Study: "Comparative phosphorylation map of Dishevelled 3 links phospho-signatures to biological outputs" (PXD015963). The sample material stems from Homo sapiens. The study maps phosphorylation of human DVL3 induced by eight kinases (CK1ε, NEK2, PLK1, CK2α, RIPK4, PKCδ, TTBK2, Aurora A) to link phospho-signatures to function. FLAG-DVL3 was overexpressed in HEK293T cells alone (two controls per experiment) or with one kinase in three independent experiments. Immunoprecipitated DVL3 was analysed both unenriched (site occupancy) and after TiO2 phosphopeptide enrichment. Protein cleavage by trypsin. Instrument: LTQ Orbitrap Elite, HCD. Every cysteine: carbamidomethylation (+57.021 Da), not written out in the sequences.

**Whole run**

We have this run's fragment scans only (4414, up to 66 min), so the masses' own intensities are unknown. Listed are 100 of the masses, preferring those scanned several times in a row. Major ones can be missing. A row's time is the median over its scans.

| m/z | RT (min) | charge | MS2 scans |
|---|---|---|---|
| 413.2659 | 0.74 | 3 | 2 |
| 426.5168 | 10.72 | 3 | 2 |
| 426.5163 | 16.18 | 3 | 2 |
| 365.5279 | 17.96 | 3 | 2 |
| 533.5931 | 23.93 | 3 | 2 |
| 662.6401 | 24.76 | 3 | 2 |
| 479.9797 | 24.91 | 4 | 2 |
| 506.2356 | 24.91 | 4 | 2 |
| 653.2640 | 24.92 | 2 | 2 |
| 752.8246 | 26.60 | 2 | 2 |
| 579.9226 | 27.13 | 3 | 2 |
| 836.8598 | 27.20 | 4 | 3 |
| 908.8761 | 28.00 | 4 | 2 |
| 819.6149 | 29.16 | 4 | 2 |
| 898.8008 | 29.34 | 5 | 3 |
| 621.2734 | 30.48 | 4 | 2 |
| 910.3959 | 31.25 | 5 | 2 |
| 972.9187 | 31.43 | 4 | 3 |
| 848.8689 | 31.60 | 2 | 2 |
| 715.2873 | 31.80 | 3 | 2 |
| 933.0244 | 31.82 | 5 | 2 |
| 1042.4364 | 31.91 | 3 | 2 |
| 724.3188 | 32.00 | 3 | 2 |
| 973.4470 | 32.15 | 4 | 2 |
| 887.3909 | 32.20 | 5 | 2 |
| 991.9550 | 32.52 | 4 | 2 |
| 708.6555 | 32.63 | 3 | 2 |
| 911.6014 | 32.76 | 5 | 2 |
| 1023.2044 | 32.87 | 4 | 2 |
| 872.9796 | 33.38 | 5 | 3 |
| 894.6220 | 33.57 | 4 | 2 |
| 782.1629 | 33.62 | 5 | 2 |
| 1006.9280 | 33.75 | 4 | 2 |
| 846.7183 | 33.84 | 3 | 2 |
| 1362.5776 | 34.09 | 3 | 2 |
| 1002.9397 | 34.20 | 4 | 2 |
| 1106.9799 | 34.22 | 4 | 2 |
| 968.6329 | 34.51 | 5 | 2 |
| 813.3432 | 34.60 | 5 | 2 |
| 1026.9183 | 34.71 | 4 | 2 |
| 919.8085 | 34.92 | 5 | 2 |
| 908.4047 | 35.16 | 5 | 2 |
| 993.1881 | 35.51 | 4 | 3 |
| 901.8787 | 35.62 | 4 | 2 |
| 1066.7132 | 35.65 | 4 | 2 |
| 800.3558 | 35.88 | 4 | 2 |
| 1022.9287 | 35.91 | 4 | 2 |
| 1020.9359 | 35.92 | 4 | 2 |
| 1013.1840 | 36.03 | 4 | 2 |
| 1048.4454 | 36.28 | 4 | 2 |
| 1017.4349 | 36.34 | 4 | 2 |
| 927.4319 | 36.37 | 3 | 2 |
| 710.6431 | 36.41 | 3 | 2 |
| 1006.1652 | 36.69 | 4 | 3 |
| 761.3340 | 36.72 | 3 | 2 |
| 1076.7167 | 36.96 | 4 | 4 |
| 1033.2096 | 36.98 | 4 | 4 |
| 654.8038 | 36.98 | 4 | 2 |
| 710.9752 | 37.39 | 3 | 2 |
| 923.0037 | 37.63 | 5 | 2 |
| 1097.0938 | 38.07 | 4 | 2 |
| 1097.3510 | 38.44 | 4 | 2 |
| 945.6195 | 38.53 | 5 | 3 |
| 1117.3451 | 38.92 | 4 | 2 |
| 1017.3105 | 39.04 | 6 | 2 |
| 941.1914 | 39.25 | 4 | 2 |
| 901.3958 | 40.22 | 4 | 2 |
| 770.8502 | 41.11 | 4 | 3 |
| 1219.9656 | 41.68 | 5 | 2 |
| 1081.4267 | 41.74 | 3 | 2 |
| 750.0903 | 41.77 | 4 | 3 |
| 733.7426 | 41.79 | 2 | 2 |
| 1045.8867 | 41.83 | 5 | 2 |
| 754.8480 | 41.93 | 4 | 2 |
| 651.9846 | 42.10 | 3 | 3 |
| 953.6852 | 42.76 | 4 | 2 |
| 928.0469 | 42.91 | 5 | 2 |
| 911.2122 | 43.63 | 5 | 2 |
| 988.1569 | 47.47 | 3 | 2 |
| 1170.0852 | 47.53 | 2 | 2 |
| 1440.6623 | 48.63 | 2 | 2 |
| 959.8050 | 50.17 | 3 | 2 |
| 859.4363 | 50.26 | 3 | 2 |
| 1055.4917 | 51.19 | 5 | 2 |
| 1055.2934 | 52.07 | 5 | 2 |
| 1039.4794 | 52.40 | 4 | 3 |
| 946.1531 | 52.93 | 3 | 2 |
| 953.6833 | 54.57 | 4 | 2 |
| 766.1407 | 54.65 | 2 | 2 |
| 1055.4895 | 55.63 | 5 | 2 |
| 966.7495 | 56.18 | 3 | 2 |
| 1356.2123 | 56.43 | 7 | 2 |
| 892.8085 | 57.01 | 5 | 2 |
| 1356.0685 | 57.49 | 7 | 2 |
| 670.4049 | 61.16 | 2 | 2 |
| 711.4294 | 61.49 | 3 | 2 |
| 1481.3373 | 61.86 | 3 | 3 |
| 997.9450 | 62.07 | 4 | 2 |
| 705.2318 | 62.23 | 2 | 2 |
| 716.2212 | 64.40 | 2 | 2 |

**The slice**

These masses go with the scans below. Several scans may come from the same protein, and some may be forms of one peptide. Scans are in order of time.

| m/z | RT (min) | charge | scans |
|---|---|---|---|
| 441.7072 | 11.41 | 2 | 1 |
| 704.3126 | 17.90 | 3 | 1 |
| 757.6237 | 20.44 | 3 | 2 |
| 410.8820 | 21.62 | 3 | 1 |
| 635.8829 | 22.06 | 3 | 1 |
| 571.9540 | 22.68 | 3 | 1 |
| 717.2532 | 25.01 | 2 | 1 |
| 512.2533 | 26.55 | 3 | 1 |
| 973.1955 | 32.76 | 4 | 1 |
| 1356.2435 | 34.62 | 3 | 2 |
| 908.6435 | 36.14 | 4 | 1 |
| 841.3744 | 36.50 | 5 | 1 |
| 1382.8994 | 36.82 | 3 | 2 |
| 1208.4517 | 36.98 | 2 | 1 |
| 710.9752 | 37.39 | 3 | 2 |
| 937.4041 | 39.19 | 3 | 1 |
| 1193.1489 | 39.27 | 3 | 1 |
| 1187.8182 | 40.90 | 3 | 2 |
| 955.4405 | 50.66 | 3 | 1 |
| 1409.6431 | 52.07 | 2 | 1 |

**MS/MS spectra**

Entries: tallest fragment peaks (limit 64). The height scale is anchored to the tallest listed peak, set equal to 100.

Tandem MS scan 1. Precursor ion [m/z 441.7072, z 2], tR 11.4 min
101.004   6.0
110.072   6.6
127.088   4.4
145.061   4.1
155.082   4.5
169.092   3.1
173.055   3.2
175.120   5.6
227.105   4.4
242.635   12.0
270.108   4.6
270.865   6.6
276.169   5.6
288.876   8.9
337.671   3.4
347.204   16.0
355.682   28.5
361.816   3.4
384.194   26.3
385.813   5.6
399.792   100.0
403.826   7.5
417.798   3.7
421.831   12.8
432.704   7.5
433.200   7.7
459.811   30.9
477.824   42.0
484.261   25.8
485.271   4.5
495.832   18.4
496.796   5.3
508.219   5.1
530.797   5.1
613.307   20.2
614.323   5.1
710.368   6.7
Fragment annotation: 175.120 y_1, 276.169 y_2, 347.204 y_3, 484.261 y_4, 242.635 y_4++, 613.307 y_5, 710.368 y_6, 355.682 y_6++, 384.194 y_7++, 173.055 b_2, 270.108 b_3, 145.061 a_2, 432.704 p-H2O++, 433.200 p-NH3++, 110.072 imm(H)
Peptide candidates:
  DGPEHATR, probability 0.99
Protein: Segment polarity protein dishevelled homolog DVL-3 (DVL3, Q92997)

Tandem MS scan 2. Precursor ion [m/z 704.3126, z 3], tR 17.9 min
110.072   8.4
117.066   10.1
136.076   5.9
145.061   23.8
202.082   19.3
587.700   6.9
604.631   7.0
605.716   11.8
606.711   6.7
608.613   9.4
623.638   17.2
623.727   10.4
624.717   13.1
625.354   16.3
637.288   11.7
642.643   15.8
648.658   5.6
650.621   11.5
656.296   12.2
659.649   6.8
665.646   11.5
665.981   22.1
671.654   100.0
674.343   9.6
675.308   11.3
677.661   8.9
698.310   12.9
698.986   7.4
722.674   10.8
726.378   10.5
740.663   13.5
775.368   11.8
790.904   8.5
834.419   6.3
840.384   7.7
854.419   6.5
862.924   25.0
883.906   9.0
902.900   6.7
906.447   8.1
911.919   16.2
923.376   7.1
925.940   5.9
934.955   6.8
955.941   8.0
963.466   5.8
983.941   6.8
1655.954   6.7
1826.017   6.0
Fragment annotation: 674.343 y_11++, 775.368 y_13++, 911.919 y_16++, 637.288 y_17+++, 983.941 y_18++, 656.296 y_18+++, 675.308 y_19+++, 145.061 b_2, 202.082 b_3, 625.354 y_11-H3PO4++, 726.378 y_13-H3PO4++, 790.904 y_14-H3PO4++, 834.419 y_15-H3PO4++, 862.924 y_16-H3PO4++, 902.900 y_16-H2O++, 906.447 y_17-H3PO4++, 934.955 y_18-H3PO4++, 963.466 y_19-H3PO4++, 117.066 a_2, 671.654 p-H3PO4+++, 698.310 p-H2O+++, 110.072 imm(H)
Peptide candidates:
  SGGSGSESDHTTRSS(ph)LRGPR, probability 0.30
  SGGSGSESDHTTRS(ph)SLRGPR, probability 0.30
  SGGSGSESDHT(ph)TRSSLRGPR, probability 0.15
  SGGSGSESDHTT(ph)RSSLRGPR, probability 0.15
The peaks do not settle the modification site.
Protein: Segment polarity protein dishevelled homolog DVL-3 (DVL3, Q92997)

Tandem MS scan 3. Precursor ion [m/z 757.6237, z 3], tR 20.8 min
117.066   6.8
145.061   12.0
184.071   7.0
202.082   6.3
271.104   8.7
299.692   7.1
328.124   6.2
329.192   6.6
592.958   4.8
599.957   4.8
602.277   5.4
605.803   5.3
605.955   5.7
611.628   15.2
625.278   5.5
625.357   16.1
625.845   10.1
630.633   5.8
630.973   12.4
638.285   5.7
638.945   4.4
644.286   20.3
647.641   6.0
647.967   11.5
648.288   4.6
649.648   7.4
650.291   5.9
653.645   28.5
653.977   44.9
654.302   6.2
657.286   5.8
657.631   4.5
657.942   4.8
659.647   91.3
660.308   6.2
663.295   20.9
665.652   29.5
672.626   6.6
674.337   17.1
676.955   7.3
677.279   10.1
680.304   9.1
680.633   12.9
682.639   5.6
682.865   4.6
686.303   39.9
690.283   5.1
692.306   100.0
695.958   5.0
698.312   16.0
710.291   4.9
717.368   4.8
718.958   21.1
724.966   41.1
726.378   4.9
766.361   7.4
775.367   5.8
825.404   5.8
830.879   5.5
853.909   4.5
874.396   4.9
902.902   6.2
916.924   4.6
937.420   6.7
Fragment annotation: 329.192 y_3, 299.692 y_5++, 605.803 y_10++, 674.337 y_11++, 145.061 b_2, 202.082 b_3, 682.865 y_12-H3PO4++, 766.361 y_13-H3PO4++, 830.879 y_14-H3PO4++, 874.396 y_15-H3PO4++, 902.902 y_16-H3PO4++, 184.071 b_3-H2O, 271.104 b_4-H3PO4, 328.124 b_5-H3PO4, 117.066 a_2, 724.966 p-H3PO4+++
Peptide candidates:
  SGGS(ph)GSES(ph)DHTTRSS(ph)LRGPR, probability 0.20
  SGGS(ph)GS(ph)ESDHTTRSS(ph)LRGPR, probability 0.15
  SGGS(ph)GSES(ph)DHTTRS(ph)SLRGPR, probability 0.15
  SGGS(ph)GS(ph)ESDHTTRS(ph)SLRGPR, probability 0.10
  none of these, probability 0.40
The peaks do not settle the modification site.
Protein: Segment polarity protein dishevelled homolog DVL-3 (DVL3, Q92997), if the peptide is right

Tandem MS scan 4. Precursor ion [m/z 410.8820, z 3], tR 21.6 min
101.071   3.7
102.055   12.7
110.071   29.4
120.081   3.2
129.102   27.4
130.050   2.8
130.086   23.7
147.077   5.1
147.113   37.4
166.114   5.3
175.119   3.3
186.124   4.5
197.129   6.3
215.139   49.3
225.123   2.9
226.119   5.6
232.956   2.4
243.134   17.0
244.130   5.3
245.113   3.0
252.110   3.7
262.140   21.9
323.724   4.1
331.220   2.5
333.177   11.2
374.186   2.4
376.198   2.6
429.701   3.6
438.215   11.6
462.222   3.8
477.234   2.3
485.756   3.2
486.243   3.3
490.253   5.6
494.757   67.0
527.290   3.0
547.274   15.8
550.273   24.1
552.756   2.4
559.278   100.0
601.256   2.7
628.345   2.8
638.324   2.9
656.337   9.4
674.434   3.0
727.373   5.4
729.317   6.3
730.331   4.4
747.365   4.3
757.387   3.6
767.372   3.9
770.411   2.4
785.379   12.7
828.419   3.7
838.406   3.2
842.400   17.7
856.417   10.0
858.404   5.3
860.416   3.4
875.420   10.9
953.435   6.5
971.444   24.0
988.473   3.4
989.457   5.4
Fragment annotation: 147.113 y_1, 262.140 y_2, 333.177 y_3, 462.222 y_4, 747.365 y_6, 374.186 y_6++, 875.420 y_7, 438.215 y_7++, 494.757 y_8++, 559.278 y_9++, 243.134 b_2, 129.102 y_1-H2O, 130.086 y_1-NH3, 244.130 y_2-H2O, 245.113 y_2-NH3, 730.331 y_6-NH3, 858.404 y_7-NH3, 429.701 y_7-NH3++, 485.756 y_8-H2O++, 486.243 y_8-NH3++, 550.273 y_9-H2O++, 225.123 b_2-H2O, 215.139 a_2, 101.071 imm(Q), 102.055 imm(E)
Peptide candidates:
  IELQREEADK, probability 0.99
Protein: Heterogeneous nuclear ribonucleoprotein U-like protein 1 (HNRNPUL1, Q9BUJ2)

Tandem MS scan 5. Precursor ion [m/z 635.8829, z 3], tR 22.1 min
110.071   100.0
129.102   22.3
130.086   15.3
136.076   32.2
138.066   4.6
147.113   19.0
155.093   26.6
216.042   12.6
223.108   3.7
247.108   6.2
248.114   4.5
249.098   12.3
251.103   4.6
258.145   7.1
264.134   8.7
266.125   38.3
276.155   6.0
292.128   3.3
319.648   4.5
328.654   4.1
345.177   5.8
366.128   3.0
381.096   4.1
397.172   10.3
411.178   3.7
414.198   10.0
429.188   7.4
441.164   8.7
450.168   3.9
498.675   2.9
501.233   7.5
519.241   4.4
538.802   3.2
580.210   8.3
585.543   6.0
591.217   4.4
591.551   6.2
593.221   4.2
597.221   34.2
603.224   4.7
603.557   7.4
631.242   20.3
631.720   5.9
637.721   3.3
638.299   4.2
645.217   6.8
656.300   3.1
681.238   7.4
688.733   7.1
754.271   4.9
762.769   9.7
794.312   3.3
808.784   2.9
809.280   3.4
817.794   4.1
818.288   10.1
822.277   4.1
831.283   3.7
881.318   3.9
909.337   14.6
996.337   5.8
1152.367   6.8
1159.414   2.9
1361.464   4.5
Fragment annotation: 147.113 y_1, 276.155 y_2, 754.271 y_6, 266.125 b_2, 429.188 b_3, 631.242 b_5, 794.312 b_6, 909.337 b_7, 1152.367 b_8, 645.217 b_9++, 688.733 b_10++, 129.102 y_1-H2O, 130.086 y_1-NH3, 258.145 y_2-H2O, 345.177 y_3-H3PO4, 519.241 y_5-H3PO4, 656.300 y_6-H3PO4, 328.654 y_6-H3PO4++, 450.168 y_7-H3PO4++, 248.114 b_2-H2O, 249.098 b_2-NH3, 411.178 b_3-H2O, 831.283 b_13-H3PO4++, 603.224 p-H3PO4+++, 223.108 int. YS-CO, 251.103 int. YS, 264.134 int. QY-CO, 292.128 int. QY, 366.128 int. YSD, 381.096 int. Y(ph)H, 110.071 imm(H), 136.076 imm(Y), 216.042 imm(Y(ph)), 603.557 p-H3PO4+++ iso1
Peptide candidates:
  HQYSDYDY(ph)HSSS(ph)EK, probability 0.70
  HQYSDYDY(ph)HSS(ph)SEK, probability 0.20
  HQYSDYDY(ph)HS(ph)SSEK, probability 0.05
The peaks do not settle the modification site.
Protein: Tight junction protein 2 (TJP2, Q9UDY2)

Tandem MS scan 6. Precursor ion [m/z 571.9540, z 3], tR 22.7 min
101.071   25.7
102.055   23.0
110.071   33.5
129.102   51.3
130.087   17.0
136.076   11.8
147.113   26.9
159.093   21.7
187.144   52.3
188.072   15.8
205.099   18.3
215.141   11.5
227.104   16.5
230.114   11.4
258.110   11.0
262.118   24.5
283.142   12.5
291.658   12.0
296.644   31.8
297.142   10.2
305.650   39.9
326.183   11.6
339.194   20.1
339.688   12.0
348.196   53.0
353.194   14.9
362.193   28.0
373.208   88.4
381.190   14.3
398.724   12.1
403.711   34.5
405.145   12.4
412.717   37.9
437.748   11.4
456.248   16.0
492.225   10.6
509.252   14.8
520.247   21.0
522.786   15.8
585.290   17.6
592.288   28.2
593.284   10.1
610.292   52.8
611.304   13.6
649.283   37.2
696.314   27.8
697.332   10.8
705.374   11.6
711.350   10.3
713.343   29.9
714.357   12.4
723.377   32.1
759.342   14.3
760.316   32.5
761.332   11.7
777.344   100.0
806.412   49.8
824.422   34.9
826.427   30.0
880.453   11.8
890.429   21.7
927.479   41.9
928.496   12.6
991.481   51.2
Fragment annotation: 147.113 y_1, 373.208 y_3, 520.247 y_4, 649.283 y_5, 777.344 y_6, 890.429 y_7, 991.481 y_8, 381.190 b_3, 509.252 b_4, 610.292 b_5, 305.650 b_5++, 723.377 b_6, 362.193 b_6++, 824.422 b_7, 412.717 b_7++, 129.102 y_1-H2O, 130.087 y_1-NH3, 456.248 y_4-CH4SO, 585.290 y_5-CH4SO, 713.343 y_6-CH4SO, 759.342 y_6-H2O, 760.316 y_6-NH3, 826.427 y_7-CH4SO, 927.479 y_8-CH4SO, 227.104 b_2-NH3, 492.225 b_4-NH3, 592.288 b_5-H2O, 296.644 b_5-H2O++, 297.142 b_5-NH3++, 705.374 b_6-H2O, 806.412 b_7-H2O, 403.711 b_7-H2O++, 711.350 b_12-NH3++, 353.194 a_3, 187.144 int. TI-CO, 215.141 int. TI, 230.114 int. QT, 258.110 int. QE, 405.145 int. QEM(ox), 101.071 imm(Q), 102.055 imm(E), 110.071 imm(H)
Peptide candidates:
  KDHQTITIQEM(ox)PEK, probability 0.99
Protein: DNA replication licensing factor MCM3 (MCM3, P25205)

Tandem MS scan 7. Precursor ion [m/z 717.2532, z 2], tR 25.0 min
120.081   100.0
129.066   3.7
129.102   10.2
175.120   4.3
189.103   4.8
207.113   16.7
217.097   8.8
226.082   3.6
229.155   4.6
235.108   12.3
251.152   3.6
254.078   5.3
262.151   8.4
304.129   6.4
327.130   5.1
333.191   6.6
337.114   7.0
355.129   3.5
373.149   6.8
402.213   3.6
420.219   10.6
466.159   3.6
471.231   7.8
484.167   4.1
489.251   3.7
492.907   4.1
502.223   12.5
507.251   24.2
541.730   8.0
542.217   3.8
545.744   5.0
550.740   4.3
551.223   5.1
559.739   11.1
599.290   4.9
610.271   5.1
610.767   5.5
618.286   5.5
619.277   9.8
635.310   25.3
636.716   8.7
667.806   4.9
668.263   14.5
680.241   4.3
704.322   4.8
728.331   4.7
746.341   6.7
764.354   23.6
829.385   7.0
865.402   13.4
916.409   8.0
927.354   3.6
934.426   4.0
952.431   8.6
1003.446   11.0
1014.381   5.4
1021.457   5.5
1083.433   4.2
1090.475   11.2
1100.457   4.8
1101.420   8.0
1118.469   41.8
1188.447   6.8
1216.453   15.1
Fragment annotation: 175.120 y_1, 262.151 y_2, 333.191 y_3, 420.219 y_4, 507.251 y_5, 635.310 y_6, 764.354 y_7, 865.402 y_8, 235.108 b_2, 402.213 y_4-H2O, 618.286 y_6-NH3, 746.341 y_7-H2O, 934.426 y_9-H3PO4, 1014.381 y_9-H2O, 1101.420 y_10-H3PO4, 1188.447 y_11-H3PO4, 217.097 b_2-H2O, 304.129 b_3-H3PO4, 207.113 a_2, 668.263 p-H3PO4++, 120.081 imm(F)
Peptide candidates:
  FSS(ph)S(ph)TEQSSASR, probability 0.85
  FS(ph)SS(ph)TEQSSASR, probability 0.10
  FS(ph)S(ph)STEQSSASR, probability 0.05
The peaks do not settle the modification site.
Protein: Segment polarity protein dishevelled homolog DVL-3 (DVL3, Q92997) (or a close relative)

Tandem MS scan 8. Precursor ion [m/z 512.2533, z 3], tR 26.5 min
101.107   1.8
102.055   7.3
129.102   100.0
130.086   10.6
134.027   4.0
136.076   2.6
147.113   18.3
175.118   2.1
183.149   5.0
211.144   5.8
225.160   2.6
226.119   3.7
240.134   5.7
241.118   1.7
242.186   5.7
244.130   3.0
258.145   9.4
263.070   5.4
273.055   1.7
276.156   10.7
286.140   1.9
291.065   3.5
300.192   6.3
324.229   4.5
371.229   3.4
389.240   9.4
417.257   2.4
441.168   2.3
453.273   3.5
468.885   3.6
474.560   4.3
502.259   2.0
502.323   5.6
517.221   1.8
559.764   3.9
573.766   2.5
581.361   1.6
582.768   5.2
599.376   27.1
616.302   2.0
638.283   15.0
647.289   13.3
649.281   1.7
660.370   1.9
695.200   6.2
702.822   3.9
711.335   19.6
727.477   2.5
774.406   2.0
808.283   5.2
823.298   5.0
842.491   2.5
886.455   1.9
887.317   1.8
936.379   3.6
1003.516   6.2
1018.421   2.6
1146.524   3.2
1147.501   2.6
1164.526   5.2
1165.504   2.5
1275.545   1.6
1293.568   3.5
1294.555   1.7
Fragment annotation: 147.113 y_1, 389.240 y_3, 502.323 y_4, 599.376 y_5, 300.192 y_5++, 936.379 b_6, 517.221 b_7++, 1146.524 b_8, 573.766 b_8++, 1275.545 b_9, 638.283 b_9++, 129.102 y_1-H2O, 130.086 y_1-NH3, 242.186 y_2-H2O, 371.229 y_3-H2O, 581.361 y_5-H2O, 101.107 a_1, 453.273 int. PLEL, 102.055 imm(E), 136.076 imm(Y)
Peptide candidates:
  KCY(ph)EKFPLELK, probability 0.40
  none of these, probability 0.60
Protein: LIM and senescent cell antigen-like-containing domain protein 1 (LIMS1, P48059), if the peptide is right

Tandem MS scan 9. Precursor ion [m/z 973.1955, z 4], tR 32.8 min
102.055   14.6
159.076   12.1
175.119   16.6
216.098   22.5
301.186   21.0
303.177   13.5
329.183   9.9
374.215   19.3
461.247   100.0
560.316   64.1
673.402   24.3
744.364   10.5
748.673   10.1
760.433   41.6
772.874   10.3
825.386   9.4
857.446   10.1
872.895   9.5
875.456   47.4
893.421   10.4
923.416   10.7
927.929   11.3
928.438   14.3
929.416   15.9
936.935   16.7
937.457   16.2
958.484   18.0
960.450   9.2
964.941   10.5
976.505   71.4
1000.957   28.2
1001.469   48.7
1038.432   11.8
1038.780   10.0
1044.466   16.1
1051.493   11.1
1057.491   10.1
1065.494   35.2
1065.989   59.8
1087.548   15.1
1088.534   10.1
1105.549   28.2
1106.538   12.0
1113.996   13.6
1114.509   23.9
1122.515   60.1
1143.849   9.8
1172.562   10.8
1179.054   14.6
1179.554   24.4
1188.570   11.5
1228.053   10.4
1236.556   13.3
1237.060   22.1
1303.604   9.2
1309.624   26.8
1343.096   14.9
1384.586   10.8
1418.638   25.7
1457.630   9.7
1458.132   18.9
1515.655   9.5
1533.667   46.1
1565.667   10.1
Fragment annotation: 175.119 y_1, 303.177 y_2, 374.215 y_3, 461.247 y_4, 560.316 y_5, 673.402 y_6, 760.433 y_7, 875.456 y_8, 976.505 y_9, 1105.549 y_10, 1418.638 y_13, 1533.667 y_14, 159.076 b_2, 216.098 b_3, 329.183 b_4, 744.364 b_8, 1172.562 b_12, 1309.624 b_13, 893.421 b_19++, 936.935 b_20++, 1000.957 b_21++, 1065.494 b_22++, 1122.515 b_23++, 748.673 b_23+++, 1179.054 b_24++, 1236.556 b_25++, 1457.630 b_29++, 1565.667 b_31++, 1143.849 b_34+++, 857.446 y_8-H2O, 958.484 y_9-H2O, 1087.548 y_10-H2O, 1088.534 y_10-NH3, 1188.570 y_11-H2O, 1303.604 y_12-H2O, 1515.655 y_14-H2O, 1044.466 y_19-NH3++, 927.929 b_20-H2O++, 928.438 b_20-NH3++, 1113.996 b_23-NH3++, 1228.053 b_25-NH3++, 1384.586 b_28-NH3++, 301.186 a_4, 102.055 imm(E), 1065.989 b_22++ iso1, 1179.554 b_24++ iso1, 1237.060 b_25++ iso1, 1458.132 b_29++ iso1
Peptide candidates:
  TGGIGDSRPPSFHPHAGGGSQENLDN(-nh3)DTETDSLVSAQR, probability 0.70
  none of these, probability 0.30
Protein: Segment polarity protein dishevelled homolog DVL-3 (DVL3, Q92997), if the peptide is right

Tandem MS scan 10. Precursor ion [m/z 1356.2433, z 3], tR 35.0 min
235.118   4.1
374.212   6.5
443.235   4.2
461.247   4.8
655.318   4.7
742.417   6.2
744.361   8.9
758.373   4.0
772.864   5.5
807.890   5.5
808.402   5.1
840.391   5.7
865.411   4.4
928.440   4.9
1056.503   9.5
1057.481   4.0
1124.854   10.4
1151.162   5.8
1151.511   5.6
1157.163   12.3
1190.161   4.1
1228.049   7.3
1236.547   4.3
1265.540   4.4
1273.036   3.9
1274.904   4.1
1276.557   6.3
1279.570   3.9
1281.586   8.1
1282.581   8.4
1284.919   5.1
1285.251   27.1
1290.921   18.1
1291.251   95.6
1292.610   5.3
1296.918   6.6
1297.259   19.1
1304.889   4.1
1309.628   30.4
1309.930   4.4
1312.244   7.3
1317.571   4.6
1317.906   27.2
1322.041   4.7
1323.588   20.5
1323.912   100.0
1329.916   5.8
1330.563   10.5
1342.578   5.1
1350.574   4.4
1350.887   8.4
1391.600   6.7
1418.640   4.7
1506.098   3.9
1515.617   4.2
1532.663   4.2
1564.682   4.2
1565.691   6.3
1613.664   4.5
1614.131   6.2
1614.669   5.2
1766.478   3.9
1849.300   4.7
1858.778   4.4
Fragment annotation: 374.212 y_3, 461.247 y_4, 840.391 y_7, 1515.617 y_13, 1613.664 y_29++, 744.361 b_8, 1309.628 b_13, 655.318 b_13++, 807.890 b_16++, 1276.557 b_25++, 443.235 y_4-H2O, 742.417 y_7-H3PO4, 1532.663 y_14-H3PO4, 1322.041 y_24-H2O++, 1330.563 y_25-H3PO4++, 1564.682 y_29-H3PO4++, 1292.610 b_13-NH3, 1056.503 b_22-H3PO4++, 1323.588 p-H3PO4+++, 1350.574 p-NH3+++
Peptide candidates:
  TGGIGDSRPPSFHPHAGGGS(ph)QENLDNDTETDS(ph)LVSAQR, probability 0.40
  TGGIGDSRPPSFHPHAGGGS(ph)QENLDNDTETDSLVS(ph)AQR, probability 0.20
  TGGIGDSRPPSFHPHAGGGSQENLDNDT(ph)ETDS(ph)LVSAQR, probability 0.10
  TGGIGDSRPPSFHPHAGGGSQENLDNDTET(ph)DS(ph)LVSAQR, probability 0.05
  none of these, probability 0.25
The peaks do not settle the modification site.
Protein: Segment polarity protein dishevelled homolog DVL-3 (DVL3, Q92997), if the peptide is right

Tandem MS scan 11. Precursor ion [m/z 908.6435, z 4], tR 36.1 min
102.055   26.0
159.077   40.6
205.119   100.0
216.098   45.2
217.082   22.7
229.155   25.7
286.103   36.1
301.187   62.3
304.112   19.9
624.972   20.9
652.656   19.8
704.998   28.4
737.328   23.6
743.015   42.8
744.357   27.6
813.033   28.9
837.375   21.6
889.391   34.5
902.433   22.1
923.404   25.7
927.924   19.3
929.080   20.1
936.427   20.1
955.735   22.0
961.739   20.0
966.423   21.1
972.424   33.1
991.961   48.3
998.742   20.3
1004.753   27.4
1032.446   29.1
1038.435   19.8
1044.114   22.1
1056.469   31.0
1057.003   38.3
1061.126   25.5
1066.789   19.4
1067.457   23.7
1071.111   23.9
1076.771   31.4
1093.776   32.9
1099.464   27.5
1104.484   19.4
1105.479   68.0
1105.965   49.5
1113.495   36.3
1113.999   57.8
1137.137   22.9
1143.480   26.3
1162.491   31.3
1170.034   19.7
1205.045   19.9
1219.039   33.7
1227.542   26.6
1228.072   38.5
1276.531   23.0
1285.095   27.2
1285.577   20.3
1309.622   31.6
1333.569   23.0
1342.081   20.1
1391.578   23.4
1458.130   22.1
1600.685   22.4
Fragment annotation: 205.119 y_2, 966.423 y_9, 159.077 b_2, 216.098 b_3, 744.357 b_8, 1309.622 b_13, 1105.479 b_22++, 737.328 b_22+++, 1162.491 b_23++, 1219.039 b_24++, 813.033 b_24+++, 1276.531 b_25++, 1333.569 b_26++, 889.391 b_26+++, 927.924 b_20-H3PO4++, 991.961 b_21-H3PO4++, 1032.446 b_21-NH3++, 1056.469 b_22-H3PO4++, 1113.495 b_23-H3PO4++, 1170.034 b_24-H3PO4++, 1227.542 b_25-H3PO4++, 1342.081 b_27-H3PO4++, 286.103 int. TDS-H2O, 304.112 int. TDS, 102.055 imm(E), 1113.999 b_23-H3PO4++ iso1
Peptide candidates:
  TGGIGDSRPPSFHPHAGGGS(ph)QENLDNDTETDSLVS, probability 0.85
  none of these, probability 0.15
Protein: Segment polarity protein dishevelled homolog DVL-3 (DVL3, Q92997)

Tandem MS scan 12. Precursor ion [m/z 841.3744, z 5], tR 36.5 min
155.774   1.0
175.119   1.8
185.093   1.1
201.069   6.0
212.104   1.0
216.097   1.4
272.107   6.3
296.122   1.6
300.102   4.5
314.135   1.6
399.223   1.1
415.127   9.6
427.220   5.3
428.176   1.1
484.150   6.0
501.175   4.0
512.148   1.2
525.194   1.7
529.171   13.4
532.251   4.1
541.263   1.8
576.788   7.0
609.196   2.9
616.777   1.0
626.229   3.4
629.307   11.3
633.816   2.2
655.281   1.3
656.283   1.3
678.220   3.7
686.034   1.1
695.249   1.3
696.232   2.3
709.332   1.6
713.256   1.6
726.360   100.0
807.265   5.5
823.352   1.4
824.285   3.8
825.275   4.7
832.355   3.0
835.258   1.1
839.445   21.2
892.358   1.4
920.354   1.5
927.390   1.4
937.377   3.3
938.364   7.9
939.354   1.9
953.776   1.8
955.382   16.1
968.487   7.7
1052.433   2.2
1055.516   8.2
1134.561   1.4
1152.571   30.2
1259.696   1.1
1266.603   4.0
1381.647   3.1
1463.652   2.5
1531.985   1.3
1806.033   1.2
Fragment annotation: 175.119 y_1, 532.251 y_4, 629.307 y_5, 726.360 y_6, 839.445 y_7, 968.487 y_8, 1055.516 y_9, 1152.571 y_10, 576.788 y_10++, 1266.603 y_11, 633.816 y_11++, 1381.647 y_12, 656.283 b_17+++, 709.332 y_6-NH3, 1134.561 y_10-H2O, 185.093 int. PS, 212.104 int. NP, 296.122 int. PSE-H2O, 314.135 int. PSE, 427.220 int. PSEL, 428.176 int. NPSE
Peptide candidates:
  CFNGRVVSWLVSAEGS(ph)HPDPAPFCADNPSELPPPMER, probability 0.30
  CFNGRVVSWLVS(ph)AEGSHPDPAPFCADNPSELPPPMER, probability 0.30
  CFNGRVVS(ph)WLVSAEGSHPDPAPFCADNPSELPPPMER, probability 0.30
The peaks do not settle the modification site.
Protein: Segment polarity protein dishevelled homolog DVL-3 (DVL3, Q92997)

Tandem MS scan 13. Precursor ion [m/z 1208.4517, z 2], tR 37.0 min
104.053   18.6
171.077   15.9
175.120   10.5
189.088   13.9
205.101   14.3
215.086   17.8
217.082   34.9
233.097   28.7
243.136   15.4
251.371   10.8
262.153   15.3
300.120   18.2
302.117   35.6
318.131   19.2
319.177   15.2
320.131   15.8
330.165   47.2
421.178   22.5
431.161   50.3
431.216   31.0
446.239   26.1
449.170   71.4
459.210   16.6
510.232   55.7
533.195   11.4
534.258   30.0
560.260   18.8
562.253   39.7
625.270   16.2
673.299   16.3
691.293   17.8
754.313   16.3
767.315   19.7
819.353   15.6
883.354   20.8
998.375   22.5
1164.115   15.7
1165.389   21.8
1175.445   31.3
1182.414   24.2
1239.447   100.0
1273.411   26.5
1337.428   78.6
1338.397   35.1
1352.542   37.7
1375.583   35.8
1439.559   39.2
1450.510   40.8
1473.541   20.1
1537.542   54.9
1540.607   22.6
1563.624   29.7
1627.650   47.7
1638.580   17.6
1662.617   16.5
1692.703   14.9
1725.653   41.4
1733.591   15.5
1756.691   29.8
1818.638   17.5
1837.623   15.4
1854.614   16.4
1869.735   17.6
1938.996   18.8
Fragment annotation: 175.120 y_1, 262.153 y_2, 510.232 y_4, 625.270 y_5, 754.313 y_6, 883.354 y_7, 998.375 y_8, 1165.389 y_9, 1337.428 y_11, 1450.510 y_12, 1537.542 y_13, 1638.580 y_14, 233.097 b_2, 320.131 b_3, 449.170 b_4, 562.253 b_5, 691.293 b_6, 1662.617 b_15, 446.239 y_4-CH4SO, 819.353 y_7-CH4SO, 1182.414 y_10-H3PO4, 1239.447 y_11-H3PO4, 1352.542 y_12-H3PO4, 1439.559 y_13-H3PO4, 1473.541 y_13-CH4SO, 1540.607 y_14-H3PO4, 1627.650 y_15-H3PO4, 1756.691 y_16-H3PO4, 1837.623 y_16-NH3, 1869.735 y_17-H3PO4, 215.086 b_2-H2O, 302.117 b_3-H2O, 431.161 b_4-H2O, 673.299 b_6-H2O, 205.101 a_2, 421.178 a_4, 534.258 a_5, 171.077 int. TS-H2O, 189.088 int. TS, 217.082 int. SE, 243.136 int. EL, 300.120 int. TSE-H2O, 318.131 int. TSE, 330.165 int. SEL, 431.216 int. TSEL, 459.210 int. SELE, 104.053 imm(M)
Peptide candidates:
  MTSELESTSLGDS(ph)DEEDTM(ox)SR, probability 0.99
Protein: Segment polarity protein dishevelled homolog DVL-2 (DVL2, O14641)

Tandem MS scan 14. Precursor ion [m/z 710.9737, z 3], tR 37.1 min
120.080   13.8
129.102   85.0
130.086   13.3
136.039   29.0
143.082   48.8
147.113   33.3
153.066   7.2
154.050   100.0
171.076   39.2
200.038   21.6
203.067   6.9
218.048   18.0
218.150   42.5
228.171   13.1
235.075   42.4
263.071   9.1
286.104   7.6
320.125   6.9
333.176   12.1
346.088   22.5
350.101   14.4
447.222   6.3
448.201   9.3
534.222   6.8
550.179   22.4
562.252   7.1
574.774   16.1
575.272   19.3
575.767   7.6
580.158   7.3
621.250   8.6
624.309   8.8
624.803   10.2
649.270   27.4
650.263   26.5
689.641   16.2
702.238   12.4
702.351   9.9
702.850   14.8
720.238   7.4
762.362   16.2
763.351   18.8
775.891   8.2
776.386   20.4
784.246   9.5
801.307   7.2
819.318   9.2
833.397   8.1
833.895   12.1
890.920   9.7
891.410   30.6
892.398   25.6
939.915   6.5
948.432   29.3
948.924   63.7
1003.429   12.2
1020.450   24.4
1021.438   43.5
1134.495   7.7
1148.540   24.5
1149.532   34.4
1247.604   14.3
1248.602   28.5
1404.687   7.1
Fragment annotation: 147.113 y_1, 218.150 y_2, 333.176 y_3, 448.201 y_4, 650.263 y_6, 763.351 y_7, 892.398 y_8, 1021.438 y_9, 1149.532 y_10, 575.272 y_10++, 1248.602 y_11, 624.803 y_11++, 1404.687 y_13, 702.850 y_13++, 776.386 y_14++, 833.895 y_15++, 891.410 y_16++, 948.924 y_17++, 235.075 b_2, 350.101 b_3, 580.158 b_5, 784.246 b_7, 129.102 y_1-H2O, 130.086 y_1-NH3, 1003.429 y_9-H2O, 939.915 y_17-H2O++, 171.076 b_2-CH4SO, 286.104 b_3-CH4SO, 819.318 b_8-CH4SO, 689.641 p-CH4SO+++, 203.067 int. SD, 228.171 int. VK, 263.071 int. M(ox)D, 320.125 int. DFG, 346.088 int. DDD, 120.080 imm(F)
Peptide candidates:
  SM(ox)DDDFGVVKEEISDDN(deam)AK, probability 0.98
Protein: Segment polarity protein dishevelled homolog DVL-3 (DVL3, Q92997)

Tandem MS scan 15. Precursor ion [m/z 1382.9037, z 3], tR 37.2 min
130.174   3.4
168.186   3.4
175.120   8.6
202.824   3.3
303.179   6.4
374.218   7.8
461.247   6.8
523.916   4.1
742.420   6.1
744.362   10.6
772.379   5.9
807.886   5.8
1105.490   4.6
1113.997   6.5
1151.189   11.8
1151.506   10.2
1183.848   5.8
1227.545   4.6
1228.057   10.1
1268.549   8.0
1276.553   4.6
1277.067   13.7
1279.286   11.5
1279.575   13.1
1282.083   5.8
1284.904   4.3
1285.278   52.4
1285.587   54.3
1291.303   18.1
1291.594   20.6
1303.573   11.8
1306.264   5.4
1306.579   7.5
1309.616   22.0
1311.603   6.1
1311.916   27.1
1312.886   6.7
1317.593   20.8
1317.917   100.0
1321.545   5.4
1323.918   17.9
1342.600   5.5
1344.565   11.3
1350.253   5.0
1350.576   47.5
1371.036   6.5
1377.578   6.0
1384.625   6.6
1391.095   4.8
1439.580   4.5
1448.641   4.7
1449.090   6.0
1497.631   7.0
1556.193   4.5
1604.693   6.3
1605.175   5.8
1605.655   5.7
Fragment annotation: 175.120 y_1, 303.179 y_2, 374.218 y_3, 461.247 y_4, 1371.036 y_24++, 744.362 b_8, 1309.616 b_13, 772.379 b_15++, 807.886 b_16++, 1105.490 b_22++, 1276.553 b_25++, 1391.095 b_27++, 742.420 y_7-H3PO4, 1268.549 y_11-H3PO4, 1497.631 y_13-H3PO4, 1291.594 b_13-H2O, 1227.545 b_25-H3PO4++, 1605.175 b_31-H3PO4++, 1350.253 p-H3PO4+++, 1228.057 b_25-H3PO4++ iso1
Peptide candidates:
  TGGIGDSRPPSFHPHAGGGS(ph)QENLDNDTET(ph)DS(ph)LVSAQR, probability 0.45
  TGGIGDSRPPSFHPHAGGGS(ph)QENLDNDT(ph)ETDS(ph)LVSAQR, probability 0.40
  none of these, probability 0.15
The peaks do not settle the modification site.
Protein: Segment polarity protein dishevelled homolog DVL-3 (DVL3, Q92997), if the peptide is right

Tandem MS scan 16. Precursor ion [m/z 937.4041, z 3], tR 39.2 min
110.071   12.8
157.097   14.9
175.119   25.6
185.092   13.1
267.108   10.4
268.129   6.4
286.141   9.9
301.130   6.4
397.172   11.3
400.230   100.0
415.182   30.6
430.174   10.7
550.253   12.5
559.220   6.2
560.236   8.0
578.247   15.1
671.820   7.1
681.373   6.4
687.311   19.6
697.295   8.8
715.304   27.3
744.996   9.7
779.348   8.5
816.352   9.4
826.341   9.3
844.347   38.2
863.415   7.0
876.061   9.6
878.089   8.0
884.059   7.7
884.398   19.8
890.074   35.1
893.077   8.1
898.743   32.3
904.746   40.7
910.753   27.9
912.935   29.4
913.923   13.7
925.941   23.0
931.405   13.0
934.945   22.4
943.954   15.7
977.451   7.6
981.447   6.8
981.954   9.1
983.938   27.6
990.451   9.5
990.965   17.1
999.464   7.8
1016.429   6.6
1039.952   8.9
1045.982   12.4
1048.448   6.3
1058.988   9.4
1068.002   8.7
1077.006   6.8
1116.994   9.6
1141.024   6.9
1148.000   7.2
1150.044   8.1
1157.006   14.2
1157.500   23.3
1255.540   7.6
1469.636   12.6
Fragment annotation: 175.119 y_1, 400.230 y_3, 779.348 y_6, 671.820 y_10++, 983.938 y_15++, 1048.448 y_16++, 1116.994 y_17++, 185.092 b_2, 286.141 b_3, 415.182 b_4, 578.247 b_5, 715.304 b_6, 844.347 b_7, 1016.429 b_16++, 681.373 y_6-H3PO4, 934.945 y_15-H3PO4++, 999.464 y_16-H3PO4++, 1039.952 y_16-NH3++, 1068.002 y_17-H3PO4++, 268.129 b_3-H2O, 397.172 b_4-H2O, 560.236 b_5-H2O, 697.295 b_6-H2O, 826.341 b_7-H2O, 1157.006 b_19-H3PO4++, 157.097 a_2, 550.253 a_5, 687.311 a_6, 816.352 a_7, 904.746 p-H3PO4+++, 931.405 p-H2O+++, 267.108 int. HE, 301.130 int. YH, 430.174 int. EYH, 110.071 imm(H), 1157.500 b_19-H3PO4++ iso1
Peptide candidates:
  SPTEYHEPVY(ph)ANPFYRPTT(ph)PQR, probability 0.80
  SPTEYHEPVY(ph)ANPFYRPT(ph)TPQR, probability 0.05
  none of these, probability 0.15
The peaks do not settle the modification site.
Protein: Palmdelphin (PALMD, Q9NP74)

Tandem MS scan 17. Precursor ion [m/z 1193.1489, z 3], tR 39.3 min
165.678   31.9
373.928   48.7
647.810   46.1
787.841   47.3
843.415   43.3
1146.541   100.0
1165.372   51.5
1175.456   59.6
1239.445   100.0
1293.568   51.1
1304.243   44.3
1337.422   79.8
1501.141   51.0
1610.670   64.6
Fragment annotation: 1165.372 y_9, 1337.422 y_11, 1146.541 b_11, 1293.568 b_12, 1239.445 y_11-H3PO4
Peptide candidates:
  HLAGYESSSTLM(ox)TSELESTSLGDSDEEDTM(ox)S(ph)R, probability 0.30
  HLAGYESSSTLM(ox)TSELESTSLGDSDEEDT(ph)M(ox)SR, probability 0.15
  HLAGYESSSTLM(ox)TSELESTSLGDS(ph)DEEDTM(ox)SR, probability 0.10
  none of these, probability 0.45
The peaks do not settle the modification site.
Protein: Segment polarity protein dishevelled homolog DVL-2 (DVL2, O14641), if the peptide is right

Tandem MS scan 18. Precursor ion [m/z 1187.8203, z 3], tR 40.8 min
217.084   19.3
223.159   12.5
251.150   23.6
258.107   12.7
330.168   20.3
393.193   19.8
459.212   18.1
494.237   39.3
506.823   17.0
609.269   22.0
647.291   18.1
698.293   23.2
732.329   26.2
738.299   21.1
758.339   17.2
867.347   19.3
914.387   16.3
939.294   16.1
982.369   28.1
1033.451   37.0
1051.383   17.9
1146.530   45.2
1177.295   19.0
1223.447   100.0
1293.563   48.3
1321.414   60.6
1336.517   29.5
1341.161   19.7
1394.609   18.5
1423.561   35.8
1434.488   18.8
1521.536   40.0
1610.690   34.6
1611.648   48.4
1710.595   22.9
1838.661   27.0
Fragment annotation: 393.193 y_3, 494.237 y_4, 609.269 y_5, 738.299 y_6, 867.347 y_7, 982.369 y_8, 1321.414 y_11, 1434.488 y_12, 1521.536 y_13, 1838.661 y_16, 251.150 b_2, 758.339 b_7, 1033.451 b_10, 1146.530 b_11, 1293.563 b_12, 647.291 b_12++, 1394.609 b_13, 1610.690 b_15, 1051.383 y_9-H3PO4, 1223.447 y_11-H3PO4, 1336.517 y_12-H3PO4, 1423.561 y_13-H3PO4, 1611.648 y_15-H3PO4, 914.387 b_9-H2O, 732.329 b_14-H2O++, 223.159 a_2
Peptide candidates:
  HLAGYESSSTLM(ox)TSELESTSLGDS(ph)DEEDTMSR, probability 0.99
Protein: Segment polarity protein dishevelled homolog DVL-2 (DVL2, O14641)

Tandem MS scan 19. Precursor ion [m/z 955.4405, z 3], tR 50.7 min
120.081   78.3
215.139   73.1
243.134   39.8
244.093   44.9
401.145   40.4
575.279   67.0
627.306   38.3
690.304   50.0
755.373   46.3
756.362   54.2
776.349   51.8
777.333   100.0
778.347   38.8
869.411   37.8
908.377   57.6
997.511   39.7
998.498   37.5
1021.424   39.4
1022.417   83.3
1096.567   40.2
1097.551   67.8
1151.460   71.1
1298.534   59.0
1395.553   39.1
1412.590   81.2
Fragment annotation: 575.279 y_5, 690.304 y_6, 777.333 y_7, 908.377 y_8, 1022.417 y_9, 1151.460 y_10, 1298.534 y_11, 1412.590 y_12, 243.134 b_2, 756.362 b_7, 997.511 b_9, 1096.567 b_10, 1395.553 y_12-NH3, 215.139 a_2, 244.093 int. NE, 401.145 int. PGDM, 120.081 imm(F)
Peptide candidates:
  IEPGDMLLQVNEINFENMSN(deam)DDAVR, probability 0.98
Protein: Segment polarity protein dishevelled homolog DVL-3 (DVL3, Q92997)

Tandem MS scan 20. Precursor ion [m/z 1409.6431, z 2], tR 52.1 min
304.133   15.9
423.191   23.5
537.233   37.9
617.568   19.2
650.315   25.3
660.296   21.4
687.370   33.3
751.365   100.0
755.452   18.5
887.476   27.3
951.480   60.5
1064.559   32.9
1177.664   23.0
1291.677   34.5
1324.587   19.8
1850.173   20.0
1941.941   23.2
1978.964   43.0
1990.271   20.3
Fragment annotation: 537.233 y_4, 650.315 y_5, 751.365 y_6, 951.480 y_8, 1064.559 y_9, 1177.664 y_10, 1291.677 y_11, 1941.941 y_17, 423.191 b_4, 687.370 y_6-CH4SO, 887.476 y_8-CH4SO
Peptide candidates:
  TSSFS(ph)SVTDSTM(ox)SLNIITVTLNM(ox)EK, probability 0.20
  TSSFSS(ph)VTDSTM(ox)SLNIITVTLNM(ox)EK, probability 0.15
  TS(ph)SFSSVTDSTM(ox)SLNIITVTLNM(ox)EK, probability 0.15
  TSS(ph)FSSVTDSTM(ox)SLNIITVTLNM(ox)EK, probability 0.15
  none of these, probability 0.35
The peaks do not settle the modification site.
Protein: Segment polarity protein dishevelled homolog DVL-2 (DVL2, O14641), if the peptide is right

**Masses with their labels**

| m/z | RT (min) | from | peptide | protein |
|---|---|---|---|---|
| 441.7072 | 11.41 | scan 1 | DGPEHATR | DVL3 |
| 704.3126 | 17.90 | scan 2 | SGGSGSESDHTTRSS(ph)LRGPR (site uncertain) | DVL3 |
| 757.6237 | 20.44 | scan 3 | SGGS(ph)GSES(ph)DHTTRSS(ph)LRGPR (only a guess) | DVL3, if the peptide is right |
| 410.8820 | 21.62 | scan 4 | IELQREEADK | HNRNPUL1 |
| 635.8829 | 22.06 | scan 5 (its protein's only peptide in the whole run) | HQYSDYDY(ph)HSSS(ph)EK (site uncertain) | TJP2 (rests on one peptide) |
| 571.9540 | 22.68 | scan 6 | KDHQTITIQEM(ox)PEK | MCM3 |
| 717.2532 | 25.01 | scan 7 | FSS(ph)S(ph)TEQSSASR (site uncertain) | DVL3 (or a close relative) |
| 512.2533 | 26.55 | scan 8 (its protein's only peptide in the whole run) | KCY(ph)EKFPLELK (only a guess) | LIMS1, if the peptide is right (rests on one peptide) |
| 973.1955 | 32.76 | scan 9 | TGGIGDSRPPSFHPHAGGGSQENLDN(-nh3)DTETDSLVSAQR (uncertain) | DVL3, if the peptide is right |
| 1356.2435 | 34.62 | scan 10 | TGGIGDSRPPSFHPHAGGGS(ph)QENLDNDTETDS(ph)LVSAQR (only a guess) | DVL3, if the peptide is right |
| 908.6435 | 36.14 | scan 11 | TGGIGDSRPPSFHPHAGGGS(ph)QENLDNDTETDSLVS | DVL3 |
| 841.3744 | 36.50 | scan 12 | CFNGRVVSWLVSAEGS(ph)HPDPAPFCADNPSELPPPMER (site uncertain) | DVL3 |
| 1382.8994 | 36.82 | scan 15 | TGGIGDSRPPSFHPHAGGGS(ph)QENLDNDTET(ph)DS(ph)LVSAQR (only a guess) | DVL3, if the peptide is right |
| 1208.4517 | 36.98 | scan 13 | MTSELESTSLGDS(ph)DEEDTM(ox)SR | DVL2 |
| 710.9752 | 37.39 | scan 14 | SM(ox)DDDFGVVKEEISDDN(deam)AK | DVL3 |
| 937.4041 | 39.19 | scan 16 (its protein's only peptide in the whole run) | SPTEYHEPVY(ph)ANPFYRPTT(ph)PQR (site uncertain) | PALMD (rests on one peptide) |
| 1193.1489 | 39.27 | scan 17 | HLAGYESSSTLM(ox)TSELESTSLGDSDEEDTM(ox)S(ph)R (only a guess) | DVL2, if the peptide is right |
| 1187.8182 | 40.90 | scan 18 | HLAGYESSSTLM(ox)TSELESTSLGDS(ph)DEEDTMSR | DVL2 |
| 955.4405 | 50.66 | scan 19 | IEPGDMLLQVNEINFENMSN(deam)DDAVR | DVL3 |
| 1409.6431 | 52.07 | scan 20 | TSSFS(ph)SVTDSTM(ox)SLNIITVTLNM(ox)EK (only a guess) | DVL2, if the peptide is right |

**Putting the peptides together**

- Scans 1, 2, 7, 11, 12, 14 and 19: 7 peptides of Segment polarity protein dishevelled homolog DVL-3 (DVL3, Q92997). These scans cover residues 48-66, 69-140, 150-157, 201-212, 293-317 and 598-617 of its 716 residues. 1 of the peptides could also come from a close relative. Scans 3, 9, 10 and 15 may belong here too.
- Scans 13 and 18: 2 peptides of Segment polarity protein dishevelled homolog DVL-2 (DVL2, O14641). These scans cover residues 188-219 of its 736 residues. Scans 17 and 20 may belong here too.